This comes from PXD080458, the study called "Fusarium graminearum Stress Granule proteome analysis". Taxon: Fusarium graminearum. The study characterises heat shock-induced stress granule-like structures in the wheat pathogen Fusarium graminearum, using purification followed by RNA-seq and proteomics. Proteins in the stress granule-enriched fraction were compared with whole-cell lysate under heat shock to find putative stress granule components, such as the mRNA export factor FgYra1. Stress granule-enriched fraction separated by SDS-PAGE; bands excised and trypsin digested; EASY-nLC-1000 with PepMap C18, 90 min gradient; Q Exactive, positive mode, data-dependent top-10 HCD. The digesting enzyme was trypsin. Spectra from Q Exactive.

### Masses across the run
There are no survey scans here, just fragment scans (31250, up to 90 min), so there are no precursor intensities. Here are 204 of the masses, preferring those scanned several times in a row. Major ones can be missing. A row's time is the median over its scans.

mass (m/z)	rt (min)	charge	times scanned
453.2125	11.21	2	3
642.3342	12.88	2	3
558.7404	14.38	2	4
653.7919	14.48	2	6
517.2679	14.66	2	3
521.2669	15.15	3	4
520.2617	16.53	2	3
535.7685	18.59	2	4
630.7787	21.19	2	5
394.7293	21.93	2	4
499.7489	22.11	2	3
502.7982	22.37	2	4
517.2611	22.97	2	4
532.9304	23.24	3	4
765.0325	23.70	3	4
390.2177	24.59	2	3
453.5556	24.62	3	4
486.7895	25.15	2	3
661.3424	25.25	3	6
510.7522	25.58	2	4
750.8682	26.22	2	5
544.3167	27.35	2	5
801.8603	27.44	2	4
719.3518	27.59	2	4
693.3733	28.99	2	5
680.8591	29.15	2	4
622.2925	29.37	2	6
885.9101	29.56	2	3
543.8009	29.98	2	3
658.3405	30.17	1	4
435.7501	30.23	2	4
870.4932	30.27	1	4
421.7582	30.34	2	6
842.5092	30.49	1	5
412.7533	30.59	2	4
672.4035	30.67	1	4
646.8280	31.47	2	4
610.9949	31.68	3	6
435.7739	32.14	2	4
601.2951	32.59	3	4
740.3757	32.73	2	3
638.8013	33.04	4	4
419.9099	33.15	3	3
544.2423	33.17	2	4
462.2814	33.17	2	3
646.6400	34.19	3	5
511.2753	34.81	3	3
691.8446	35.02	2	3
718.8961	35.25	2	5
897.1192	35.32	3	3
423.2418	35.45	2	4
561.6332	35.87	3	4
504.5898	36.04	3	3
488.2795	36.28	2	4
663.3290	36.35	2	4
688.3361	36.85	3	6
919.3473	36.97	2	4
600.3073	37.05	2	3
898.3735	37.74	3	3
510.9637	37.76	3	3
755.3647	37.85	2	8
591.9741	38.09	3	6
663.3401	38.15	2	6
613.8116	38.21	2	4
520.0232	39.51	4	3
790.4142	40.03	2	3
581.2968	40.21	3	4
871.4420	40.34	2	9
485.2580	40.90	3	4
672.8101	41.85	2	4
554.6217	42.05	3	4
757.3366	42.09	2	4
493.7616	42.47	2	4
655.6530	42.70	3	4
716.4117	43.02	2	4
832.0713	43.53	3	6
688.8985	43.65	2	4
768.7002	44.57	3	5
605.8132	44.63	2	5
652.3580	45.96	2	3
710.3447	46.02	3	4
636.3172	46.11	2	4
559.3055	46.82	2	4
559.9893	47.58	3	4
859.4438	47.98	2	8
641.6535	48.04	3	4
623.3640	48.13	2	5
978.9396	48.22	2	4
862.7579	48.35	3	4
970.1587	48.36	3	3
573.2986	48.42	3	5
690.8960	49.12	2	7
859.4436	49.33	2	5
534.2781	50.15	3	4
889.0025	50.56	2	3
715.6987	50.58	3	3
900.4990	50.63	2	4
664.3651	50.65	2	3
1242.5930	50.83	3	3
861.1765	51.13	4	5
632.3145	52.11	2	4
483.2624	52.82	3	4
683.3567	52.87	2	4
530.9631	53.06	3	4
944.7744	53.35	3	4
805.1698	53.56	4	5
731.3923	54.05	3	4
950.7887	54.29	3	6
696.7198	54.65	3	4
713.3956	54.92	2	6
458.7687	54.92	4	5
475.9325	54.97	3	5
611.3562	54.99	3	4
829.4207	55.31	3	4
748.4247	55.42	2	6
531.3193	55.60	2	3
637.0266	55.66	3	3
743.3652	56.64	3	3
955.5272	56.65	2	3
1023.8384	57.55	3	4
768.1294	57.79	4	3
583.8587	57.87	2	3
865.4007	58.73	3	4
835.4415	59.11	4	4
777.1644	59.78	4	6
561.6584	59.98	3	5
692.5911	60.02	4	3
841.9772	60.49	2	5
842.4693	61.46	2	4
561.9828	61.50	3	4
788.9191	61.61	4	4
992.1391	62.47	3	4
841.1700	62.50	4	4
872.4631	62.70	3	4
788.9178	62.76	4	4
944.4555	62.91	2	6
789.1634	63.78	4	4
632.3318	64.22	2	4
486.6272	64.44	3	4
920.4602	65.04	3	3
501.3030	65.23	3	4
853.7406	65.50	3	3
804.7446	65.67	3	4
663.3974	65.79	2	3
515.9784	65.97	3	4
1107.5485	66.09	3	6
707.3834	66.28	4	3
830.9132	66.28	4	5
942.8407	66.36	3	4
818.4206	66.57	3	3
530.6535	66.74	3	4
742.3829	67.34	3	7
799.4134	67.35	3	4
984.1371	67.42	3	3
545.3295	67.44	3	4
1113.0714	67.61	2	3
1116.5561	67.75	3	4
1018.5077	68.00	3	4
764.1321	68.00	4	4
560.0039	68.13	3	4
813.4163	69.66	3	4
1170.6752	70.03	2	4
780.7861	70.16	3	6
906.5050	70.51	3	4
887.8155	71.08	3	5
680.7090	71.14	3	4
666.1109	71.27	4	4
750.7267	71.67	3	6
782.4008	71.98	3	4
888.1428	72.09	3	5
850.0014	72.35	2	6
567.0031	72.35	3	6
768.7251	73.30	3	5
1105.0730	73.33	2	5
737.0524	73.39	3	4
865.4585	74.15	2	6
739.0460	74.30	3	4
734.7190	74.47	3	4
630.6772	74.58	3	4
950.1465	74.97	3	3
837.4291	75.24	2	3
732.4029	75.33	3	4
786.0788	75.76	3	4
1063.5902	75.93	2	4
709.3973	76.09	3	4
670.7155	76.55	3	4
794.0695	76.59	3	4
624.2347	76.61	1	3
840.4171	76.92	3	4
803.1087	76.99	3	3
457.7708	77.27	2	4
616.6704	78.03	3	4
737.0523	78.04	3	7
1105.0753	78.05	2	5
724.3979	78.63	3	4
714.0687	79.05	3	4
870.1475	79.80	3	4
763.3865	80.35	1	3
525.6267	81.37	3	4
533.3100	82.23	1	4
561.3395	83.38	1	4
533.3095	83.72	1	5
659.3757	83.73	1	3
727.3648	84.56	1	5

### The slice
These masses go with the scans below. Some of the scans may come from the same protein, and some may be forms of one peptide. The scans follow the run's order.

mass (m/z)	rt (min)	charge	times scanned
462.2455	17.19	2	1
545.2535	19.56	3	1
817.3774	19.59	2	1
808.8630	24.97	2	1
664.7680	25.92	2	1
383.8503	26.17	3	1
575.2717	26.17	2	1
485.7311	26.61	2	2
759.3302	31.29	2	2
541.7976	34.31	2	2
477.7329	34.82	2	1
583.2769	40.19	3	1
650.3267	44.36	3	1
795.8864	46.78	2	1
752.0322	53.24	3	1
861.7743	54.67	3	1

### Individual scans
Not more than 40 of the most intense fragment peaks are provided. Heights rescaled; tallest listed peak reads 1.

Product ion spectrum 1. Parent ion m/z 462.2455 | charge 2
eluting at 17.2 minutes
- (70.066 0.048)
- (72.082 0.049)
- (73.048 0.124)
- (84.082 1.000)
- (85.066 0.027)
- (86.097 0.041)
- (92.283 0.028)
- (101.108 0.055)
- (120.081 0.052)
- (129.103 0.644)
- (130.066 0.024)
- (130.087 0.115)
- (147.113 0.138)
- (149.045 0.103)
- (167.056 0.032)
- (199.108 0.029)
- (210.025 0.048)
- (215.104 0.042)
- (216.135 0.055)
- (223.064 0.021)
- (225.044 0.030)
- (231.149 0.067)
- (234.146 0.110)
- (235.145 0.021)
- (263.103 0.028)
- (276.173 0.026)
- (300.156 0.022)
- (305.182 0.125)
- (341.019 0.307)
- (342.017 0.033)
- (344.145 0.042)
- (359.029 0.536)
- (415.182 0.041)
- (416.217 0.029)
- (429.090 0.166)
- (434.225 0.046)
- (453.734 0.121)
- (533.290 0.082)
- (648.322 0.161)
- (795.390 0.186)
Proposed peptide: KFDVEASK
Confidence in the match: high, 99%
Close rivals: none
Protein: CRAL-TRIO domain-containing protein (FUG_LOCUS296808, A0A2H3H1N8, Gibberella zeae)
Identified fragments: 72.082 -> immonium V, 84.082 -> immonium K-NH3, 101.108 -> a1, 120.081 -> immonium F, 129.103 -> y1-H2O, 130.087 -> y1-NH3, 147.113 -> y1, 216.135 -> y2-H2O, 234.146 -> y2, 276.173 -> b2, 300.156 -> int(VEA), 305.182 -> y3, 344.145 -> int(DVE), 415.182 -> int(DVEA), 416.217 -> y4-H2O, 434.225 -> y4, 453.734 -> p-NH3 2+, 533.290 -> y5, 648.322 -> y6, 795.390 -> y7

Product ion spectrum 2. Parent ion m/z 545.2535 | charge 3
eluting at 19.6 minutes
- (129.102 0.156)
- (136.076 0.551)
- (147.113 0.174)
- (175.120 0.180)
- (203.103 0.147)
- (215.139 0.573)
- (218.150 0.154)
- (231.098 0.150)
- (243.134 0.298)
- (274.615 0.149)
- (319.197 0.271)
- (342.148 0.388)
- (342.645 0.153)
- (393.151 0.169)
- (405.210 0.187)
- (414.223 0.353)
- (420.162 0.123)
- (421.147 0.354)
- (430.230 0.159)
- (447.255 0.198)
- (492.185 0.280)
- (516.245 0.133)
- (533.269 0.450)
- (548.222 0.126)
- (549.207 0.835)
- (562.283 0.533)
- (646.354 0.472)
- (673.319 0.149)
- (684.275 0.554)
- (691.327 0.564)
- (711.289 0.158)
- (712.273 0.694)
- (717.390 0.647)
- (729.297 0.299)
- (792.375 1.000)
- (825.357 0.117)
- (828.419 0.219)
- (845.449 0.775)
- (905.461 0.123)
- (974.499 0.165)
Proposed peptide: QDGHAGYLTEDQTAK
Confidence in the match: high, 99%
Close rivals: none
Protein: CRAL-TRIO domain-containing protein (FUG_LOCUS296808, A0A2H3H1N8, Gibberella zeae)
Identified fragments: 129.102 -> y1-H2O, 136.076 -> immonium Y, 147.113 -> y1, 203.103 -> int(TE-CO), 215.139 -> int(LT), 218.150 -> y2, 231.098 -> int(TE), 274.615 -> b6-H2O 2+, 319.197 -> y3, 420.162 -> b4-H2O, 421.147 -> b4-NH3, 430.230 -> y4-NH3, 447.255 -> y4, 492.185 -> b5-NH3, 548.222 -> b6-H2O, 549.207 -> b6-NH3, 562.283 -> y5, 673.319 -> y6-H2O, 691.327 -> y6, 711.289 -> b7-H2O, 712.273 -> b7-NH3, 729.297 -> b7, 792.375 -> y7, 825.357 -> b8-NH3, 905.461 -> y8
Probable second peptide in the scan: LEQAIQTER, 2+, precursor 544.29. Ions: 175.120 -> y1, 243.134 -> b2, 405.210 -> y3, 533.269 -> y4, 646.354 -> y5, 717.390 -> y6, 845.449 -> y7

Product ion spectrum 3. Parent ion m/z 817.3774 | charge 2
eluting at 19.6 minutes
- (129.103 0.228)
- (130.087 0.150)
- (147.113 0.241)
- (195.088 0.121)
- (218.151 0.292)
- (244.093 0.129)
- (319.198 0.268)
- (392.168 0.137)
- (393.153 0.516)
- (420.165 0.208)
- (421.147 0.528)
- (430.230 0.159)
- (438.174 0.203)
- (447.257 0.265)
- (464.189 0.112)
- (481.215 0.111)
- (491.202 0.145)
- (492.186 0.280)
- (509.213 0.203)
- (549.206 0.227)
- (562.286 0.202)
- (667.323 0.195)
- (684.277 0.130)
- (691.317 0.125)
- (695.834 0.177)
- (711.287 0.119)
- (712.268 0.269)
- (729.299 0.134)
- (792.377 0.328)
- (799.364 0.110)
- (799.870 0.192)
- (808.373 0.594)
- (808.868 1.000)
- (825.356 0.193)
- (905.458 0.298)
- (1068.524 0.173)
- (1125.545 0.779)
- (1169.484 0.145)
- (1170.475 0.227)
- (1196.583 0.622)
Same neutral mass as scan 2, at another charge and at about the same time. Recurring here: scan 2's b7, y1, y2, y3, y4, y5, y7 and y8.
Proposed peptide: QDGHAGYLTEDQTAK
Confidence in the match: high, 99%
Close rivals: none
Protein: CRAL-TRIO domain-containing protein (FUG_LOCUS296808, A0A2H3H1N8, Gibberella zeae)
Identified fragments: 129.103 -> y1-H2O, 130.087 -> y1-NH3, 147.113 -> y1, 195.088 -> int(GH), 218.151 -> y2, 244.093 -> b2, 319.198 -> y3, 420.165 -> b4-H2O, 421.147 -> b4-NH3, 430.230 -> y4-NH3, 438.174 -> b4, 447.257 -> y4, 481.215 -> a5, 491.202 -> b5-H2O, 492.186 -> b5-NH3, 509.213 -> b5, 549.206 -> b6-NH3, 562.286 -> y5, 667.323 -> y12 2+, 695.834 -> y13 2+, 711.287 -> b7-H2O, 712.268 -> b7-NH3, 729.299 -> b7, 792.377 -> y7, 808.373 -> p-H2O 2+, 808.868 -> p-NH3 2+, 825.356 -> b8-NH3, 905.458 -> y8, 1068.524 -> y9, 1125.545 -> y10, 1169.484 -> b11-H2O, 1170.475 -> b11-NH3, 1196.583 -> y11

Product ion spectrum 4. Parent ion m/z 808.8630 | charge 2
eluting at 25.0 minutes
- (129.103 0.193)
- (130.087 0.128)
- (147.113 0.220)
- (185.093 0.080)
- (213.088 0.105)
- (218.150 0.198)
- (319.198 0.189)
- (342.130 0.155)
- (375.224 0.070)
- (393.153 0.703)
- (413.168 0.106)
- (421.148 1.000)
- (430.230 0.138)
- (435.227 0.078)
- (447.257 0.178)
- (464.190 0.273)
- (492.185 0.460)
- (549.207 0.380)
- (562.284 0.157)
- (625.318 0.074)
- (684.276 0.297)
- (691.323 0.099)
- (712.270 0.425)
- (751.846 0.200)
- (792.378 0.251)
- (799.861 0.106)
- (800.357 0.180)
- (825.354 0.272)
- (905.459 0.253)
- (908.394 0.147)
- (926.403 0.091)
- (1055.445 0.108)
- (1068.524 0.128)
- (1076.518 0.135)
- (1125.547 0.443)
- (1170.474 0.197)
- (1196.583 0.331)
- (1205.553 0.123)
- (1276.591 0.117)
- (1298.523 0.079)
Compared with scan 2, the neutral mass is about 17.03 Da lighter. The peaks in common include that scan's y1, y2, y3, y4, y5, y6, y7 and y8. Moved by the same mass: that scan's b7 to 712.270.
Proposed peptide: (-17.03)-QDGHAGYLTEDQTAK
Confidence in the match: high, 99%
Close rivals: none
Protein: CRAL-TRIO domain-containing protein (FUG_LOCUS296808, A0A2H3H1N8, Gibberella zeae)
Identified fragments: 129.103 -> y1-H2O, 130.087 -> y1-NH3, 147.113 -> y1, 218.150 -> y2, 319.198 -> y3, 393.153 -> a4, 421.148 -> b4, 430.230 -> y4-NH3, 435.227 -> int(GYLT), 447.257 -> y4, 464.190 -> a5, 492.185 -> b5, 549.207 -> b6, 562.284 -> y5, 684.276 -> a7, 691.323 -> y6, 712.270 -> b7, 792.378 -> y7, 799.861 -> p-H2O 2+, 800.357 -> p-NH3 2+, 825.354 -> b8, 905.459 -> y8, 908.394 -> b9-H2O, 926.403 -> b9, 1055.445 -> b10, 1068.524 -> y9, 1125.547 -> y10, 1170.474 -> b11, 1196.583 -> y11, 1298.523 -> b12

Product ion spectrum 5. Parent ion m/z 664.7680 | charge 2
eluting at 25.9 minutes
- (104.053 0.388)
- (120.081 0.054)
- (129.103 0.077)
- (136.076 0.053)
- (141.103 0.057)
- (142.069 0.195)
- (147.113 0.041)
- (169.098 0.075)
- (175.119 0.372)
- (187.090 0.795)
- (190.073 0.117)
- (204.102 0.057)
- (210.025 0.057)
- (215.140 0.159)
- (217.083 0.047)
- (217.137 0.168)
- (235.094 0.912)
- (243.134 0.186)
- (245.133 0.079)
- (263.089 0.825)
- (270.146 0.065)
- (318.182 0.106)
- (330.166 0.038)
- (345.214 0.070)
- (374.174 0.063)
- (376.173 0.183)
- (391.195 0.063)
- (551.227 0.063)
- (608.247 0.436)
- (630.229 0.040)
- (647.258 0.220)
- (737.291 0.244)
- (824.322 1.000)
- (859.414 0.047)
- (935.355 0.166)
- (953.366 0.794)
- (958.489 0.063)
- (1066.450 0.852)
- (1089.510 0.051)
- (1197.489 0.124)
Proposed peptide: MMLESEGC(+57.02)TDR
Confidence in the match: high, 99%
Close rivals: none
Protein: CRAL-TRIO domain-containing protein (FUG_LOCUS296808, A0A2H3H1N8, Gibberella zeae)
Identified fragments: 104.053 -> immonium M, 175.119 -> y1, 215.140 -> int(LE-CO), 217.083 -> int(ES), 217.137 -> int(ML-CO), 235.094 -> a2, 243.134 -> int(LE), 245.133 -> int(ML), 263.089 -> b2, 330.166 -> int(LES), 374.174 -> int(MLE), 376.173 -> b3, 391.195 -> y3, 551.227 -> y4, 608.247 -> y5, 737.291 -> y6, 824.322 -> y7, 935.355 -> y8-H2O, 953.366 -> y8, 1066.450 -> y9, 1197.489 -> y10

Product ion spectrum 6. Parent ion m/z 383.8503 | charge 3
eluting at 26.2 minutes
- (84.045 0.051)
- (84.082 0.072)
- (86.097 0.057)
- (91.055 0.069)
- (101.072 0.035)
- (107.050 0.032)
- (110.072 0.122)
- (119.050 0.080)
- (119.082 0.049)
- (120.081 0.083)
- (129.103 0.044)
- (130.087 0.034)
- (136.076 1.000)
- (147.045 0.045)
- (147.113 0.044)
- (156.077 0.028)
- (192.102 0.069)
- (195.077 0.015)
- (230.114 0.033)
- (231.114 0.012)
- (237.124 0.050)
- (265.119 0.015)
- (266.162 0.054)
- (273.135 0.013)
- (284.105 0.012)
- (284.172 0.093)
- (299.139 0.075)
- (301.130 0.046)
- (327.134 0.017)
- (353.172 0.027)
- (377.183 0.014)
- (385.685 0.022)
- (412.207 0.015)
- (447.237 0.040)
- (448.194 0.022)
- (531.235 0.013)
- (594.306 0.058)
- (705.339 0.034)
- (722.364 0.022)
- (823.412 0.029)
Proposed peptide: YYTQFYHK
Confidence in the match: high, 99%
Close rivals: none
Protein: CRAL-TRIO domain-containing protein (FUG_LOCUS296808, A0A2H3H1N8, Gibberella zeae)
Identified fragments: 84.045 -> immonium Q-NH3, 84.082 -> immonium K-NH3, 101.072 -> immonium Q, 110.072 -> immonium H, 120.081 -> immonium F, 129.103 -> y1-H2O, 130.087 -> y1-NH3, 136.076 -> immonium Y, 147.113 -> y1, 230.114 -> int(TQ), 237.124 -> int(YT-CO), 265.119 -> int(YT), 266.162 -> y2-H2O, 273.135 -> int(YH-CO), 284.172 -> y2, 299.139 -> a2, 301.130 -> int(YH), 327.134 -> b2, 353.172 -> y5-NH3 2+, 377.183 -> int(TQF), 412.207 -> y6 2+, 447.237 -> y3, 594.306 -> y4, 705.339 -> y5-NH3, 722.364 -> y5, 823.412 -> y6

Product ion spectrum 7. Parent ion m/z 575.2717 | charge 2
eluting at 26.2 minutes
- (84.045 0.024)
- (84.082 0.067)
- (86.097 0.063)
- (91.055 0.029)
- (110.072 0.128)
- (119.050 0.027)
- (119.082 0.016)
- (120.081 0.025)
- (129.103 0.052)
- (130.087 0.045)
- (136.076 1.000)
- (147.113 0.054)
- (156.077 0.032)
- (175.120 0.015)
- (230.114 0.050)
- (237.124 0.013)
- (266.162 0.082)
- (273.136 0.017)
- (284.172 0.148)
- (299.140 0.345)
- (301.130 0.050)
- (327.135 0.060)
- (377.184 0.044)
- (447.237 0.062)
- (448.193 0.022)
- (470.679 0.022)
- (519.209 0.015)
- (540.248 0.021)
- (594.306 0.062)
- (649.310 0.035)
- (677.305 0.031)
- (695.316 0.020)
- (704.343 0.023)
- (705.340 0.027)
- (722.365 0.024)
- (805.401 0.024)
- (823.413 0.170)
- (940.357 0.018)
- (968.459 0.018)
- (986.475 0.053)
The same neutral mass as scan 6, in a different charge state and at about the same time. Recurring here: scan 6's b2, y1, y2, y3, y4, y5 and y6.
Proposed peptide: YYTQFYHK
Confidence in the match: high, 99%
Close rivals: none
Protein: CRAL-TRIO domain-containing protein (FUG_LOCUS296808, A0A2H3H1N8, Gibberella zeae)
Identified fragments: 84.045 -> immonium Q-NH3, 84.082 -> immonium K-NH3, 110.072 -> immonium H, 120.081 -> immonium F, 129.103 -> y1-H2O, 130.087 -> y1-NH3, 136.076 -> immonium Y, 147.113 -> y1, 230.114 -> int(TQ), 266.162 -> y2-H2O, 273.136 -> int(YH-CO), 284.172 -> y2, 299.140 -> a2, 301.130 -> int(YH), 327.135 -> b2, 377.184 -> int(TQF), 447.237 -> y3, 540.248 -> int(YTQF), 594.306 -> y4, 705.340 -> y5-NH3, 722.365 -> y5, 805.401 -> y6-H2O, 823.413 -> y6, 968.459 -> y7-H2O, 986.475 -> y7

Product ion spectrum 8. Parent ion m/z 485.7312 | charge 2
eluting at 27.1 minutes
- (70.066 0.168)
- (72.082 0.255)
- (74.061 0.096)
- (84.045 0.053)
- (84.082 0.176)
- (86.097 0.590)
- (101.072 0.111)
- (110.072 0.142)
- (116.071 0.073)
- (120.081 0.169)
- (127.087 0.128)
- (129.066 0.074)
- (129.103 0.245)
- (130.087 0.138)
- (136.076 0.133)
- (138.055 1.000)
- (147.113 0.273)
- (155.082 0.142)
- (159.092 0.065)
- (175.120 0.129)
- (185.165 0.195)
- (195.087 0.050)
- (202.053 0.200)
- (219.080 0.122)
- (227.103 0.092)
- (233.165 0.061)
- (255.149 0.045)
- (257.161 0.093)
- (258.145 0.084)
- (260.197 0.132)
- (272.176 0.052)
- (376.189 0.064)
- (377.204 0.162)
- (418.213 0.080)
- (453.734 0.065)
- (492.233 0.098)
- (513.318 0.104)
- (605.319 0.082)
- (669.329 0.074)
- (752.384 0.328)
Proposed peptide: AM(+15.99)FLDTEK
Confidence in the match: high, 99%
Close rivals: none
Protein: CRAL-TRIO domain-containing protein (FUG_LOCUS296808, A0A2H3H1N8, Gibberella zeae)
Identified fragments: 74.061 -> immonium T, 84.045 -> immonium E-H2O, 84.082 -> immonium K-NH3, 86.097 -> immonium L/I, 120.081 -> immonium F, 129.103 -> y1-H2O, 130.087 -> y1-NH3, 147.113 -> y1, 155.082 -> b2-CH4SO, 219.080 -> b2, 258.145 -> y2-H2O, 376.189 -> int(FLD), 377.204 -> y3, 453.734 -> p-CH4SO 2+, 492.233 -> y4, 605.319 -> y5, 752.384 -> y6

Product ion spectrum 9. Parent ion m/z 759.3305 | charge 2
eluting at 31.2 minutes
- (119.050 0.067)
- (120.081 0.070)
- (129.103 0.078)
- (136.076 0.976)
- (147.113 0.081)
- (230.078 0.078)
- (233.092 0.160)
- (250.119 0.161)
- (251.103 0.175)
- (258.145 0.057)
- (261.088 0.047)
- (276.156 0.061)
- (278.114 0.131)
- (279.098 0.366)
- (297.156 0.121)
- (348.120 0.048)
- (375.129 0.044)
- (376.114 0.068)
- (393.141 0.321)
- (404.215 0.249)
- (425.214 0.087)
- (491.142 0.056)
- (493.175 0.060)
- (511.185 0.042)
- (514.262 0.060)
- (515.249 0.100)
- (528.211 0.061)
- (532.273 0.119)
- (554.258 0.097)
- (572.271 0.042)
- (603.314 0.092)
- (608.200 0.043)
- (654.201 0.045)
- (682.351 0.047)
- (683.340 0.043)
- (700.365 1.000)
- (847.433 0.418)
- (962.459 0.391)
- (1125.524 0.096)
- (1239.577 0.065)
Proposed peptide: YDNYDFPAQGAEK
Confidence in the match: high, 99%
Close rivals: none
Protein: CRAL-TRIO domain-containing protein (FUG_LOCUS296808, A0A2H3H1N8, Gibberella zeae)
Identified fragments: 120.081 -> immonium F, 129.103 -> y1-H2O, 136.076 -> immonium Y, 147.113 -> y1, 230.078 -> int(DN), 250.119 -> int(NY-CO), 251.103 -> a2, 258.145 -> y2-H2O, 261.088 -> b2-H2O, 276.156 -> y2, 278.114 -> int(NY), 279.098 -> b2, 297.156 -> int(PAQ), 375.129 -> b3-H2O, 376.114 -> b3-NH3, 393.141 -> b3, 404.215 -> y4, 425.214 -> int(PAQGA), 514.262 -> y5-H2O, 515.249 -> y5-NH3, 532.273 -> y5, 554.258 -> y10-H2O 2+, 603.314 -> y6, 654.201 -> b5-NH3, 682.351 -> y7-H2O, 683.340 -> y7-NH3, 700.365 -> y7, 847.433 -> y8, 962.459 -> y9, 1125.524 -> y10, 1239.577 -> y11

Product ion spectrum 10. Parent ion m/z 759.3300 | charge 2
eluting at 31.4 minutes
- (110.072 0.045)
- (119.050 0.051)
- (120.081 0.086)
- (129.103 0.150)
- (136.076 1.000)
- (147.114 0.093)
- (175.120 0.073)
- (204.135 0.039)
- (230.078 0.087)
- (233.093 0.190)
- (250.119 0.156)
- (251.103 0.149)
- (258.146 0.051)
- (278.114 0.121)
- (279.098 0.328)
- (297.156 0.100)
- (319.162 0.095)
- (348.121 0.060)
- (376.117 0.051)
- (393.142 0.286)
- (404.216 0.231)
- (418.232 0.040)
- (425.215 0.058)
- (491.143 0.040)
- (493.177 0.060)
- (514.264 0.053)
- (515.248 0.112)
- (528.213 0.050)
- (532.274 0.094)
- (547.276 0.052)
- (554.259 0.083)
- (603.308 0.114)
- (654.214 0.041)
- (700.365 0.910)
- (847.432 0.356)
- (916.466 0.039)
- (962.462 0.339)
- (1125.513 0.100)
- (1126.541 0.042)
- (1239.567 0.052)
Same precursor as scan 9 and at about the same time. Recurring here: that scan's y1, y4, y5, y6, y7, y8, y9 and y11.
Proposed peptide: YDNYDFPAQGAEK
Confidence in the match: high, 99%
Close rivals: none
Protein: CRAL-TRIO domain-containing protein (FUG_LOCUS296808, A0A2H3H1N8, Gibberella zeae)
Identified fragments: 120.081 -> immonium F, 129.103 -> y1-H2O, 136.076 -> immonium Y, 147.114 -> y1, 230.078 -> int(DN), 250.119 -> int(NY-CO), 251.103 -> a2, 258.146 -> y2-H2O, 278.114 -> int(NY), 279.098 -> b2, 297.156 -> int(PAQ), 376.117 -> b3-NH3, 393.142 -> b3, 404.216 -> y4, 425.215 -> int(PAQGA), 514.264 -> y5-H2O, 515.248 -> y5-NH3, 532.274 -> y5, 554.259 -> y10-H2O 2+, 603.308 -> y6, 700.365 -> y7, 847.432 -> y8, 962.462 -> y9, 1239.567 -> y11

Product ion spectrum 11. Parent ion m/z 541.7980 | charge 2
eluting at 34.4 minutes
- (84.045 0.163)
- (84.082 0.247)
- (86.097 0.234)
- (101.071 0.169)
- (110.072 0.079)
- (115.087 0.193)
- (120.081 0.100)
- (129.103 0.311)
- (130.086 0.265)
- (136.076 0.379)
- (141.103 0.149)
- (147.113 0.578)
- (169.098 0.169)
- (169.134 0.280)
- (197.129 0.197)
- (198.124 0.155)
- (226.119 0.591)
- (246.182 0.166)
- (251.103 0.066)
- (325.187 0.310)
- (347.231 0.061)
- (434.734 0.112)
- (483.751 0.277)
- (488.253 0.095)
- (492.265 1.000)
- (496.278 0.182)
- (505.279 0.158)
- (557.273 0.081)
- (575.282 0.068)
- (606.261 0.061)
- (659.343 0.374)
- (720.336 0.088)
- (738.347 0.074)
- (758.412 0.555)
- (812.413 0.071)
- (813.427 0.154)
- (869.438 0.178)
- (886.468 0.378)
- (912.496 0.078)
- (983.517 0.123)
Proposed peptide: VPQVYSYVK
Confidence in the match: high, 99%
Close rivals: none
Protein: CRAL-TRIO domain-containing protein (FUG_LOCUS296808, A0A2H3H1N8, Gibberella zeae)
Identified fragments: 84.045 -> immonium Q-NH3, 84.082 -> immonium K-NH3, 101.071 -> immonium Q, 129.103 -> y1-H2O, 130.086 -> y1-NH3, 136.076 -> immonium Y, 147.113 -> y1, 169.134 -> a2, 197.129 -> b2, 198.124 -> int(PQ-CO), 226.119 -> int(PQ), 246.182 -> y2, 251.103 -> int(YS), 325.187 -> b3, 434.734 -> y7-H2O 2+, 483.751 -> y8-NH3 2+, 488.253 -> int(PQVY), 492.265 -> y8 2+, 496.278 -> y4, 575.282 -> int(PQVYS), 659.343 -> y5, 738.347 -> int(PQVYSY), 758.412 -> y6, 869.438 -> y7-NH3, 886.468 -> y7, 983.517 -> y8

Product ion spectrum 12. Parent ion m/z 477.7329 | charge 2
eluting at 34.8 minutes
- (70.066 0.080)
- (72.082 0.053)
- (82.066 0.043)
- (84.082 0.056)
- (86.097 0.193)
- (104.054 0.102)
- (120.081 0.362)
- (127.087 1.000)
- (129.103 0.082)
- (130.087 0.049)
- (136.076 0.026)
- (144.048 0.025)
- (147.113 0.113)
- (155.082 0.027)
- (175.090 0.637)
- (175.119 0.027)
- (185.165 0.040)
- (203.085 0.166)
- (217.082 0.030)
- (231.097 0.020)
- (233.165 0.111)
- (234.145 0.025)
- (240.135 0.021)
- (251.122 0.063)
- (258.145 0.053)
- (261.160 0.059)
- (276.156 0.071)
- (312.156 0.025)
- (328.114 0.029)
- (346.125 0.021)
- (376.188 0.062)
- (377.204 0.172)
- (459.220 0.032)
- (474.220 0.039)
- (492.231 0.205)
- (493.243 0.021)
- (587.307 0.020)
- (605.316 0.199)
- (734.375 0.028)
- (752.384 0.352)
Relative to scan 8, the neutral mass is about 16.00 Da lighter. Recurring here: scan 8's y1, y3, y4, y5 and y6. Moved by the same mass: scan 8's b2 to 203.085.
Proposed peptide: AMFLDTEK
Confidence in the match: high, 99%
Close rivals: none
Protein: CRAL-TRIO domain-containing protein (FUG_LOCUS296808, A0A2H3H1N8, Gibberella zeae)
Identified fragments: 84.082 -> immonium K-NH3, 86.097 -> immonium L/I, 104.054 -> immonium M, 120.081 -> immonium F, 129.103 -> y1-H2O, 130.087 -> y1-NH3, 147.113 -> y1, 175.090 -> a2, 203.085 -> b2, 217.082 -> int(DT), 231.097 -> int(TE), 233.165 -> int(FL-CO), 258.145 -> y2-H2O, 261.160 -> int(FL), 276.156 -> y2, 328.114 -> int(DTE-H2O), 346.125 -> int(DTE), 376.188 -> int(FLD), 377.204 -> y3, 474.220 -> y4-H2O, 492.231 -> y4, 587.307 -> y5-H2O, 605.316 -> y5, 734.375 -> y6-H2O, 752.384 -> y6

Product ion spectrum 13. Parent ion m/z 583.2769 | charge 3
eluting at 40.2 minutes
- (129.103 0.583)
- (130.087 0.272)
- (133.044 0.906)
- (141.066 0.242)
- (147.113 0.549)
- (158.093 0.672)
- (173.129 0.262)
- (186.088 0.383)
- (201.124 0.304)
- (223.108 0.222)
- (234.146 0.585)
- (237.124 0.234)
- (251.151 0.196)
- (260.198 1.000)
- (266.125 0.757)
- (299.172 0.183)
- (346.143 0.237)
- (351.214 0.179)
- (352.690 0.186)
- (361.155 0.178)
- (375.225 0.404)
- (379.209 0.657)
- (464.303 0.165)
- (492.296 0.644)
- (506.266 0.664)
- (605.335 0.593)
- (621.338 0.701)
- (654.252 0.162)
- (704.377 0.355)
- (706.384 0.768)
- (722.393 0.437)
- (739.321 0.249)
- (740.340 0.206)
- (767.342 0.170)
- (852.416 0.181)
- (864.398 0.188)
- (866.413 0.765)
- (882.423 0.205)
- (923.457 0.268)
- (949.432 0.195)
Proposed peptide: AGHLLETC(+57.02)C(+57.02)TVMDLK
Confidence in the match: high, 99%
Close rivals: none
Protein: CRAL-TRIO domain-containing protein (FUG_LOCUS296808, A0A2H3H1N8, Gibberella zeae)
Identified fragments: 129.103 -> y1-H2O, 130.087 -> y1-NH3, 133.044 -> immonium C(cam), 147.113 -> y1, 173.129 -> int(TV-CO), 201.124 -> int(TV), 251.151 -> int(HL), 260.198 -> y2, 266.125 -> b3, 346.143 -> int(VMD), 351.214 -> a4, 352.690 -> b7-H2O 2+, 361.155 -> int(C(+57.02)TV), 375.225 -> y3, 379.209 -> b4, 464.303 -> a5, 492.296 -> b5, 506.266 -> y4, 605.335 -> y5, 621.338 -> b6, 704.377 -> b7-H2O, 706.384 -> y6, 722.393 -> b7, 864.398 -> b8-H2O, 866.413 -> y7, 882.423 -> b8

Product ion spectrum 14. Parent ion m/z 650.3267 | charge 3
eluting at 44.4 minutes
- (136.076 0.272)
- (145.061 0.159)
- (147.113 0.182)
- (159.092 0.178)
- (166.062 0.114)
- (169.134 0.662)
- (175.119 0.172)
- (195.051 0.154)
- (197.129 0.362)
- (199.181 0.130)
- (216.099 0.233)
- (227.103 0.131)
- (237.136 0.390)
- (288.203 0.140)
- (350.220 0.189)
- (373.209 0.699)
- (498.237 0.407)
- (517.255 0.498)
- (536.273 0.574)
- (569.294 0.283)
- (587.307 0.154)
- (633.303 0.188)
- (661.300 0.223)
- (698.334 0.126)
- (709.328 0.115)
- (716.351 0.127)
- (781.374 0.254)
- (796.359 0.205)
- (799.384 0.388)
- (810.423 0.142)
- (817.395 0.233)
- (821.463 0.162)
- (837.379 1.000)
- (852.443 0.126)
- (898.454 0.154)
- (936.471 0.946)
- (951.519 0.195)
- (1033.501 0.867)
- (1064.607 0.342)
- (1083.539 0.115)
Proposed peptide: ETKLDETVPVWDYPEK
Confidence in the match: fairly high, 90%
Close rivals: none
Protein: CRAL-TRIO domain-containing protein (FUG_LOCUS296808, A0A2H3H1N8, Gibberella zeae)
Identified fragments: 136.076 -> immonium Y, 147.113 -> y1, 159.092 -> immonium W, 169.134 -> int(VP-CO), 197.129 -> int(VP), 227.103 -> int(PE), 373.209 -> y3, 498.237 -> int(PVWD), 517.255 -> y8 2+, 536.273 -> y4, 569.294 -> b5-H2O, 587.307 -> b5, 661.300 -> int(PVWDY), 698.334 -> b6-H2O, 716.351 -> b6, 799.384 -> b7-H2O, 817.395 -> b7, 837.379 -> y6, 898.454 -> b8-H2O, 1033.501 -> y8
Probable second peptide in the scan: VHLVATDIFTGK, 2+, precursor 650.87. Ions: 237.136 -> b2, 350.220 -> b3, 852.443 -> y8, 951.519 -> y9, 1064.607 -> y10

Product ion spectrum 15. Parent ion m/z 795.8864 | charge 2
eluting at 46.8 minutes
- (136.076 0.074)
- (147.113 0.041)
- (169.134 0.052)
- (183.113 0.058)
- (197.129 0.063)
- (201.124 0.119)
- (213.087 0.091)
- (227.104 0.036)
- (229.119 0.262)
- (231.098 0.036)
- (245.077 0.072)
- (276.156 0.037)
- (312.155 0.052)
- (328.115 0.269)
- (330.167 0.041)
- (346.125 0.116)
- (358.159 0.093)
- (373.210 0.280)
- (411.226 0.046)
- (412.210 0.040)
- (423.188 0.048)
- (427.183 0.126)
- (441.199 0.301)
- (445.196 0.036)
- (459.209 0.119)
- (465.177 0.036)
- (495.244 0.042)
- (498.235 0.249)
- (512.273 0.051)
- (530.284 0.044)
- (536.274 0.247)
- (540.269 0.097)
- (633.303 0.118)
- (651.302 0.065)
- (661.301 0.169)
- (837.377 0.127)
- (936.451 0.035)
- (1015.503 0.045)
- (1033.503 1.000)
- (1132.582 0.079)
Relative to scan 14, this peptide measures about 358.20 Da lighter. Shared peaks include that scan's y1, y3, y4, y6 and y8. Shifted by that mass: scan 14's b6 to 358.159 (b3 here).
Proposed peptide: LDETVPVWDYPEK
Confidence in the match: high, 99%
Close rivals: none
Protein: CRAL-TRIO domain-containing protein (FUG_LOCUS296808, A0A2H3H1N8, Gibberella zeae)
Identified fragments: 136.076 -> immonium Y, 147.113 -> y1, 169.134 -> int(VP-CO), 197.129 -> int(VP), 201.124 -> a2, 213.087 -> int(ET-H2O), 227.104 -> int(PE), 229.119 -> b2, 231.098 -> int(ET), 245.077 -> int(DE), 276.156 -> y2, 328.115 -> int(DET-H2O), 330.167 -> a3, 346.125 -> int(DET), 358.159 -> b3, 373.210 -> y3, 441.199 -> b4-H2O, 445.196 -> int(DETV), 459.209 -> b4, 465.177 -> int(WDY), 498.235 -> int(PVWD), 536.274 -> y4, 540.269 -> b5-H2O, 651.302 -> y5, 661.301 -> int(PVWDY), 837.377 -> y6, 936.451 -> y7, 1015.503 -> y8-H2O, 1033.503 -> y8, 1132.582 -> y9

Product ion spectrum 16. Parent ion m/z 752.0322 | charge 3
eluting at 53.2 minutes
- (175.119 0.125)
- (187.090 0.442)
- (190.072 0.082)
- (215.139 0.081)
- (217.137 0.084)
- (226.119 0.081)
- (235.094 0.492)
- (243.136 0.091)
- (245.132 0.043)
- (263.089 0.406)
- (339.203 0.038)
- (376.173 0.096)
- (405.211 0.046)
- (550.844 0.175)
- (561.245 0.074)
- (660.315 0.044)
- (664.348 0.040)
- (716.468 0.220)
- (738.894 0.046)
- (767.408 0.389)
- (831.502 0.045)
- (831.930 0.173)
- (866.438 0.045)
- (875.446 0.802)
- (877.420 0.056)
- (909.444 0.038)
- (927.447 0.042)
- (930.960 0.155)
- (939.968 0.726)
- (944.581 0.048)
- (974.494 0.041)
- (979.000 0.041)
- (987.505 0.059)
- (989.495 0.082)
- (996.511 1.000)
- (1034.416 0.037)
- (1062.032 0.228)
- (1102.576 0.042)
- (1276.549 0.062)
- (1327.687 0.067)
Against scan 5, this peptide measures about 925.55 Da heavier. Recurring here: that scan's b2, b3 and y1.
Proposed peptide: MMLESEGC(+57.02)TDRLDTLTLLR
Confidence in the match: high, 99%
Close rivals: none
Protein: CRAL-TRIO domain-containing protein (FUG_LOCUS296808, A0A2H3H1N8, Gibberella zeae)
Identified fragments: 175.119 -> y1, 215.139 -> int(TL), 217.137 -> int(ML-CO), 235.094 -> a2, 243.136 -> int(LE), 245.132 -> int(ML), 263.089 -> b2, 376.173 -> b3, 550.844 -> y9 2+, 716.468 -> y6, 738.894 -> y12 2+, 767.408 -> y13 2+, 831.502 -> y7, 831.930 -> y14 2+, 866.438 -> y15-H2O 2+, 875.446 -> y15 2+, 930.960 -> y16-H2O 2+, 939.968 -> y16 2+, 944.581 -> y8, 987.505 -> y17-H2O 2+, 996.511 -> y17 2+, 1062.032 -> y18 2+

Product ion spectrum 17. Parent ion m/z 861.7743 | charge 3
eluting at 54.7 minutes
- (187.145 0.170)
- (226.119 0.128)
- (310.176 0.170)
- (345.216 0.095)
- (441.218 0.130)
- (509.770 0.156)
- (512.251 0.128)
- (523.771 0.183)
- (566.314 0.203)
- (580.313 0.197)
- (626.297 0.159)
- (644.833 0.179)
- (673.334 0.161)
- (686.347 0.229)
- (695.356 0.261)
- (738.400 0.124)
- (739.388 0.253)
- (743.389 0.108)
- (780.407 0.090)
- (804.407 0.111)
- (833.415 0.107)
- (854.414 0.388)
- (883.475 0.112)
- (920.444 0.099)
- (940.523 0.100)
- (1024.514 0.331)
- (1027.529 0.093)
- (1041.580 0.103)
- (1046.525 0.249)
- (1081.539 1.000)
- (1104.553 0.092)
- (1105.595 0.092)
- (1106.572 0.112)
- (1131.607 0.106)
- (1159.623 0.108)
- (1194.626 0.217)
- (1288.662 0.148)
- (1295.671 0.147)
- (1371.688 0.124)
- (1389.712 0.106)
Proposed peptide: TDKDGRPIYIETLGGIDLNAMYK
Confidence in the match: high, 99%
Close rivals: none
Protein: CRAL-TRIO domain-containing protein (FUG_LOCUS296808, A0A2H3H1N8, Gibberella zeae)
Identified fragments: 310.176 -> y2, 441.218 -> y3, 512.251 -> y4, 523.771 -> b9 2+, 580.313 -> b10 2+, 626.297 -> y5, 644.833 -> b11 2+, 673.334 -> b6, 686.347 -> b12-H2O 2+, 695.356 -> b12 2+, 739.388 -> y6, 743.389 -> b13-NH3 2+, 780.407 -> b14 2+, 854.414 -> y7, 883.475 -> b8, 1024.514 -> y9, 1027.529 -> b19-H2O 2+, 1046.525 -> b9, 1081.539 -> y10, 1159.623 -> b10, 1194.626 -> y11, 1288.662 -> b11, 1295.671 -> y12, 1371.688 -> b12-H2O, 1389.712 -> b12

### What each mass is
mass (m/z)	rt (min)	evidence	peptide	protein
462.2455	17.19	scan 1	KFDVEASK	CRAL-TRIO domain-containing protein (A0A2H3H1N8)
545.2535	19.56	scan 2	QDGHAGYLTEDQTAK	CRAL-TRIO domain-containing protein (A0A2H3H1N8)
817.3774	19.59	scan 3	QDGHAGYLTEDQTAK	CRAL-TRIO domain-containing protein (A0A2H3H1N8)
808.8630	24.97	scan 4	(-17.03)-QDGHAGYLTEDQTAK	CRAL-TRIO domain-containing protein (A0A2H3H1N8)
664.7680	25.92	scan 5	MMLESEGC(+57.02)TDR	CRAL-TRIO domain-containing protein (A0A2H3H1N8)
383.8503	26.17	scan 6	YYTQFYHK	CRAL-TRIO domain-containing protein (A0A2H3H1N8)
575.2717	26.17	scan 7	YYTQFYHK	CRAL-TRIO domain-containing protein (A0A2H3H1N8)
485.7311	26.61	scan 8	AM(+15.99)FLDTEK	CRAL-TRIO domain-containing protein (A0A2H3H1N8)
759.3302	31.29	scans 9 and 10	YDNYDFPAQGAEK	CRAL-TRIO domain-containing protein (A0A2H3H1N8)
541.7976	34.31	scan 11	VPQVYSYVK	CRAL-TRIO domain-containing protein (A0A2H3H1N8)
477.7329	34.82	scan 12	AMFLDTEK	CRAL-TRIO domain-containing protein (A0A2H3H1N8)
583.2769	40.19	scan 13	AGHLLETC(+57.02)C(+57.02)TVMDLK	CRAL-TRIO domain-containing protein (A0A2H3H1N8)
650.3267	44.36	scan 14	ETKLDETVPVWDYPEK	CRAL-TRIO domain-containing protein (A0A2H3H1N8)
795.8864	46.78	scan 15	LDETVPVWDYPEK	CRAL-TRIO domain-containing protein (A0A2H3H1N8)
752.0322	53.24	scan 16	MMLESEGC(+57.02)TDRLDTLTLLR	CRAL-TRIO domain-containing protein (A0A2H3H1N8)
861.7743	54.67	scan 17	TDKDGRPIYIETLGGIDLNAMYK	CRAL-TRIO domain-containing protein (A0A2H3H1N8)

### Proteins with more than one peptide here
- Scans 1, 2, 3, 4, 5, 6, 7, 8, 9, 10, 11, 12, 13, 14, 15, 16 and 17: 12 peptides of CRAL-TRIO domain-containing protein (FUG_LOCUS296808, A0A2H3H1N8, Gibberella zeae). These scans cover residues 7-34, 40-58, 64-79, 83-98, 104-134, 164-178 and 185-193 of its 337 residues.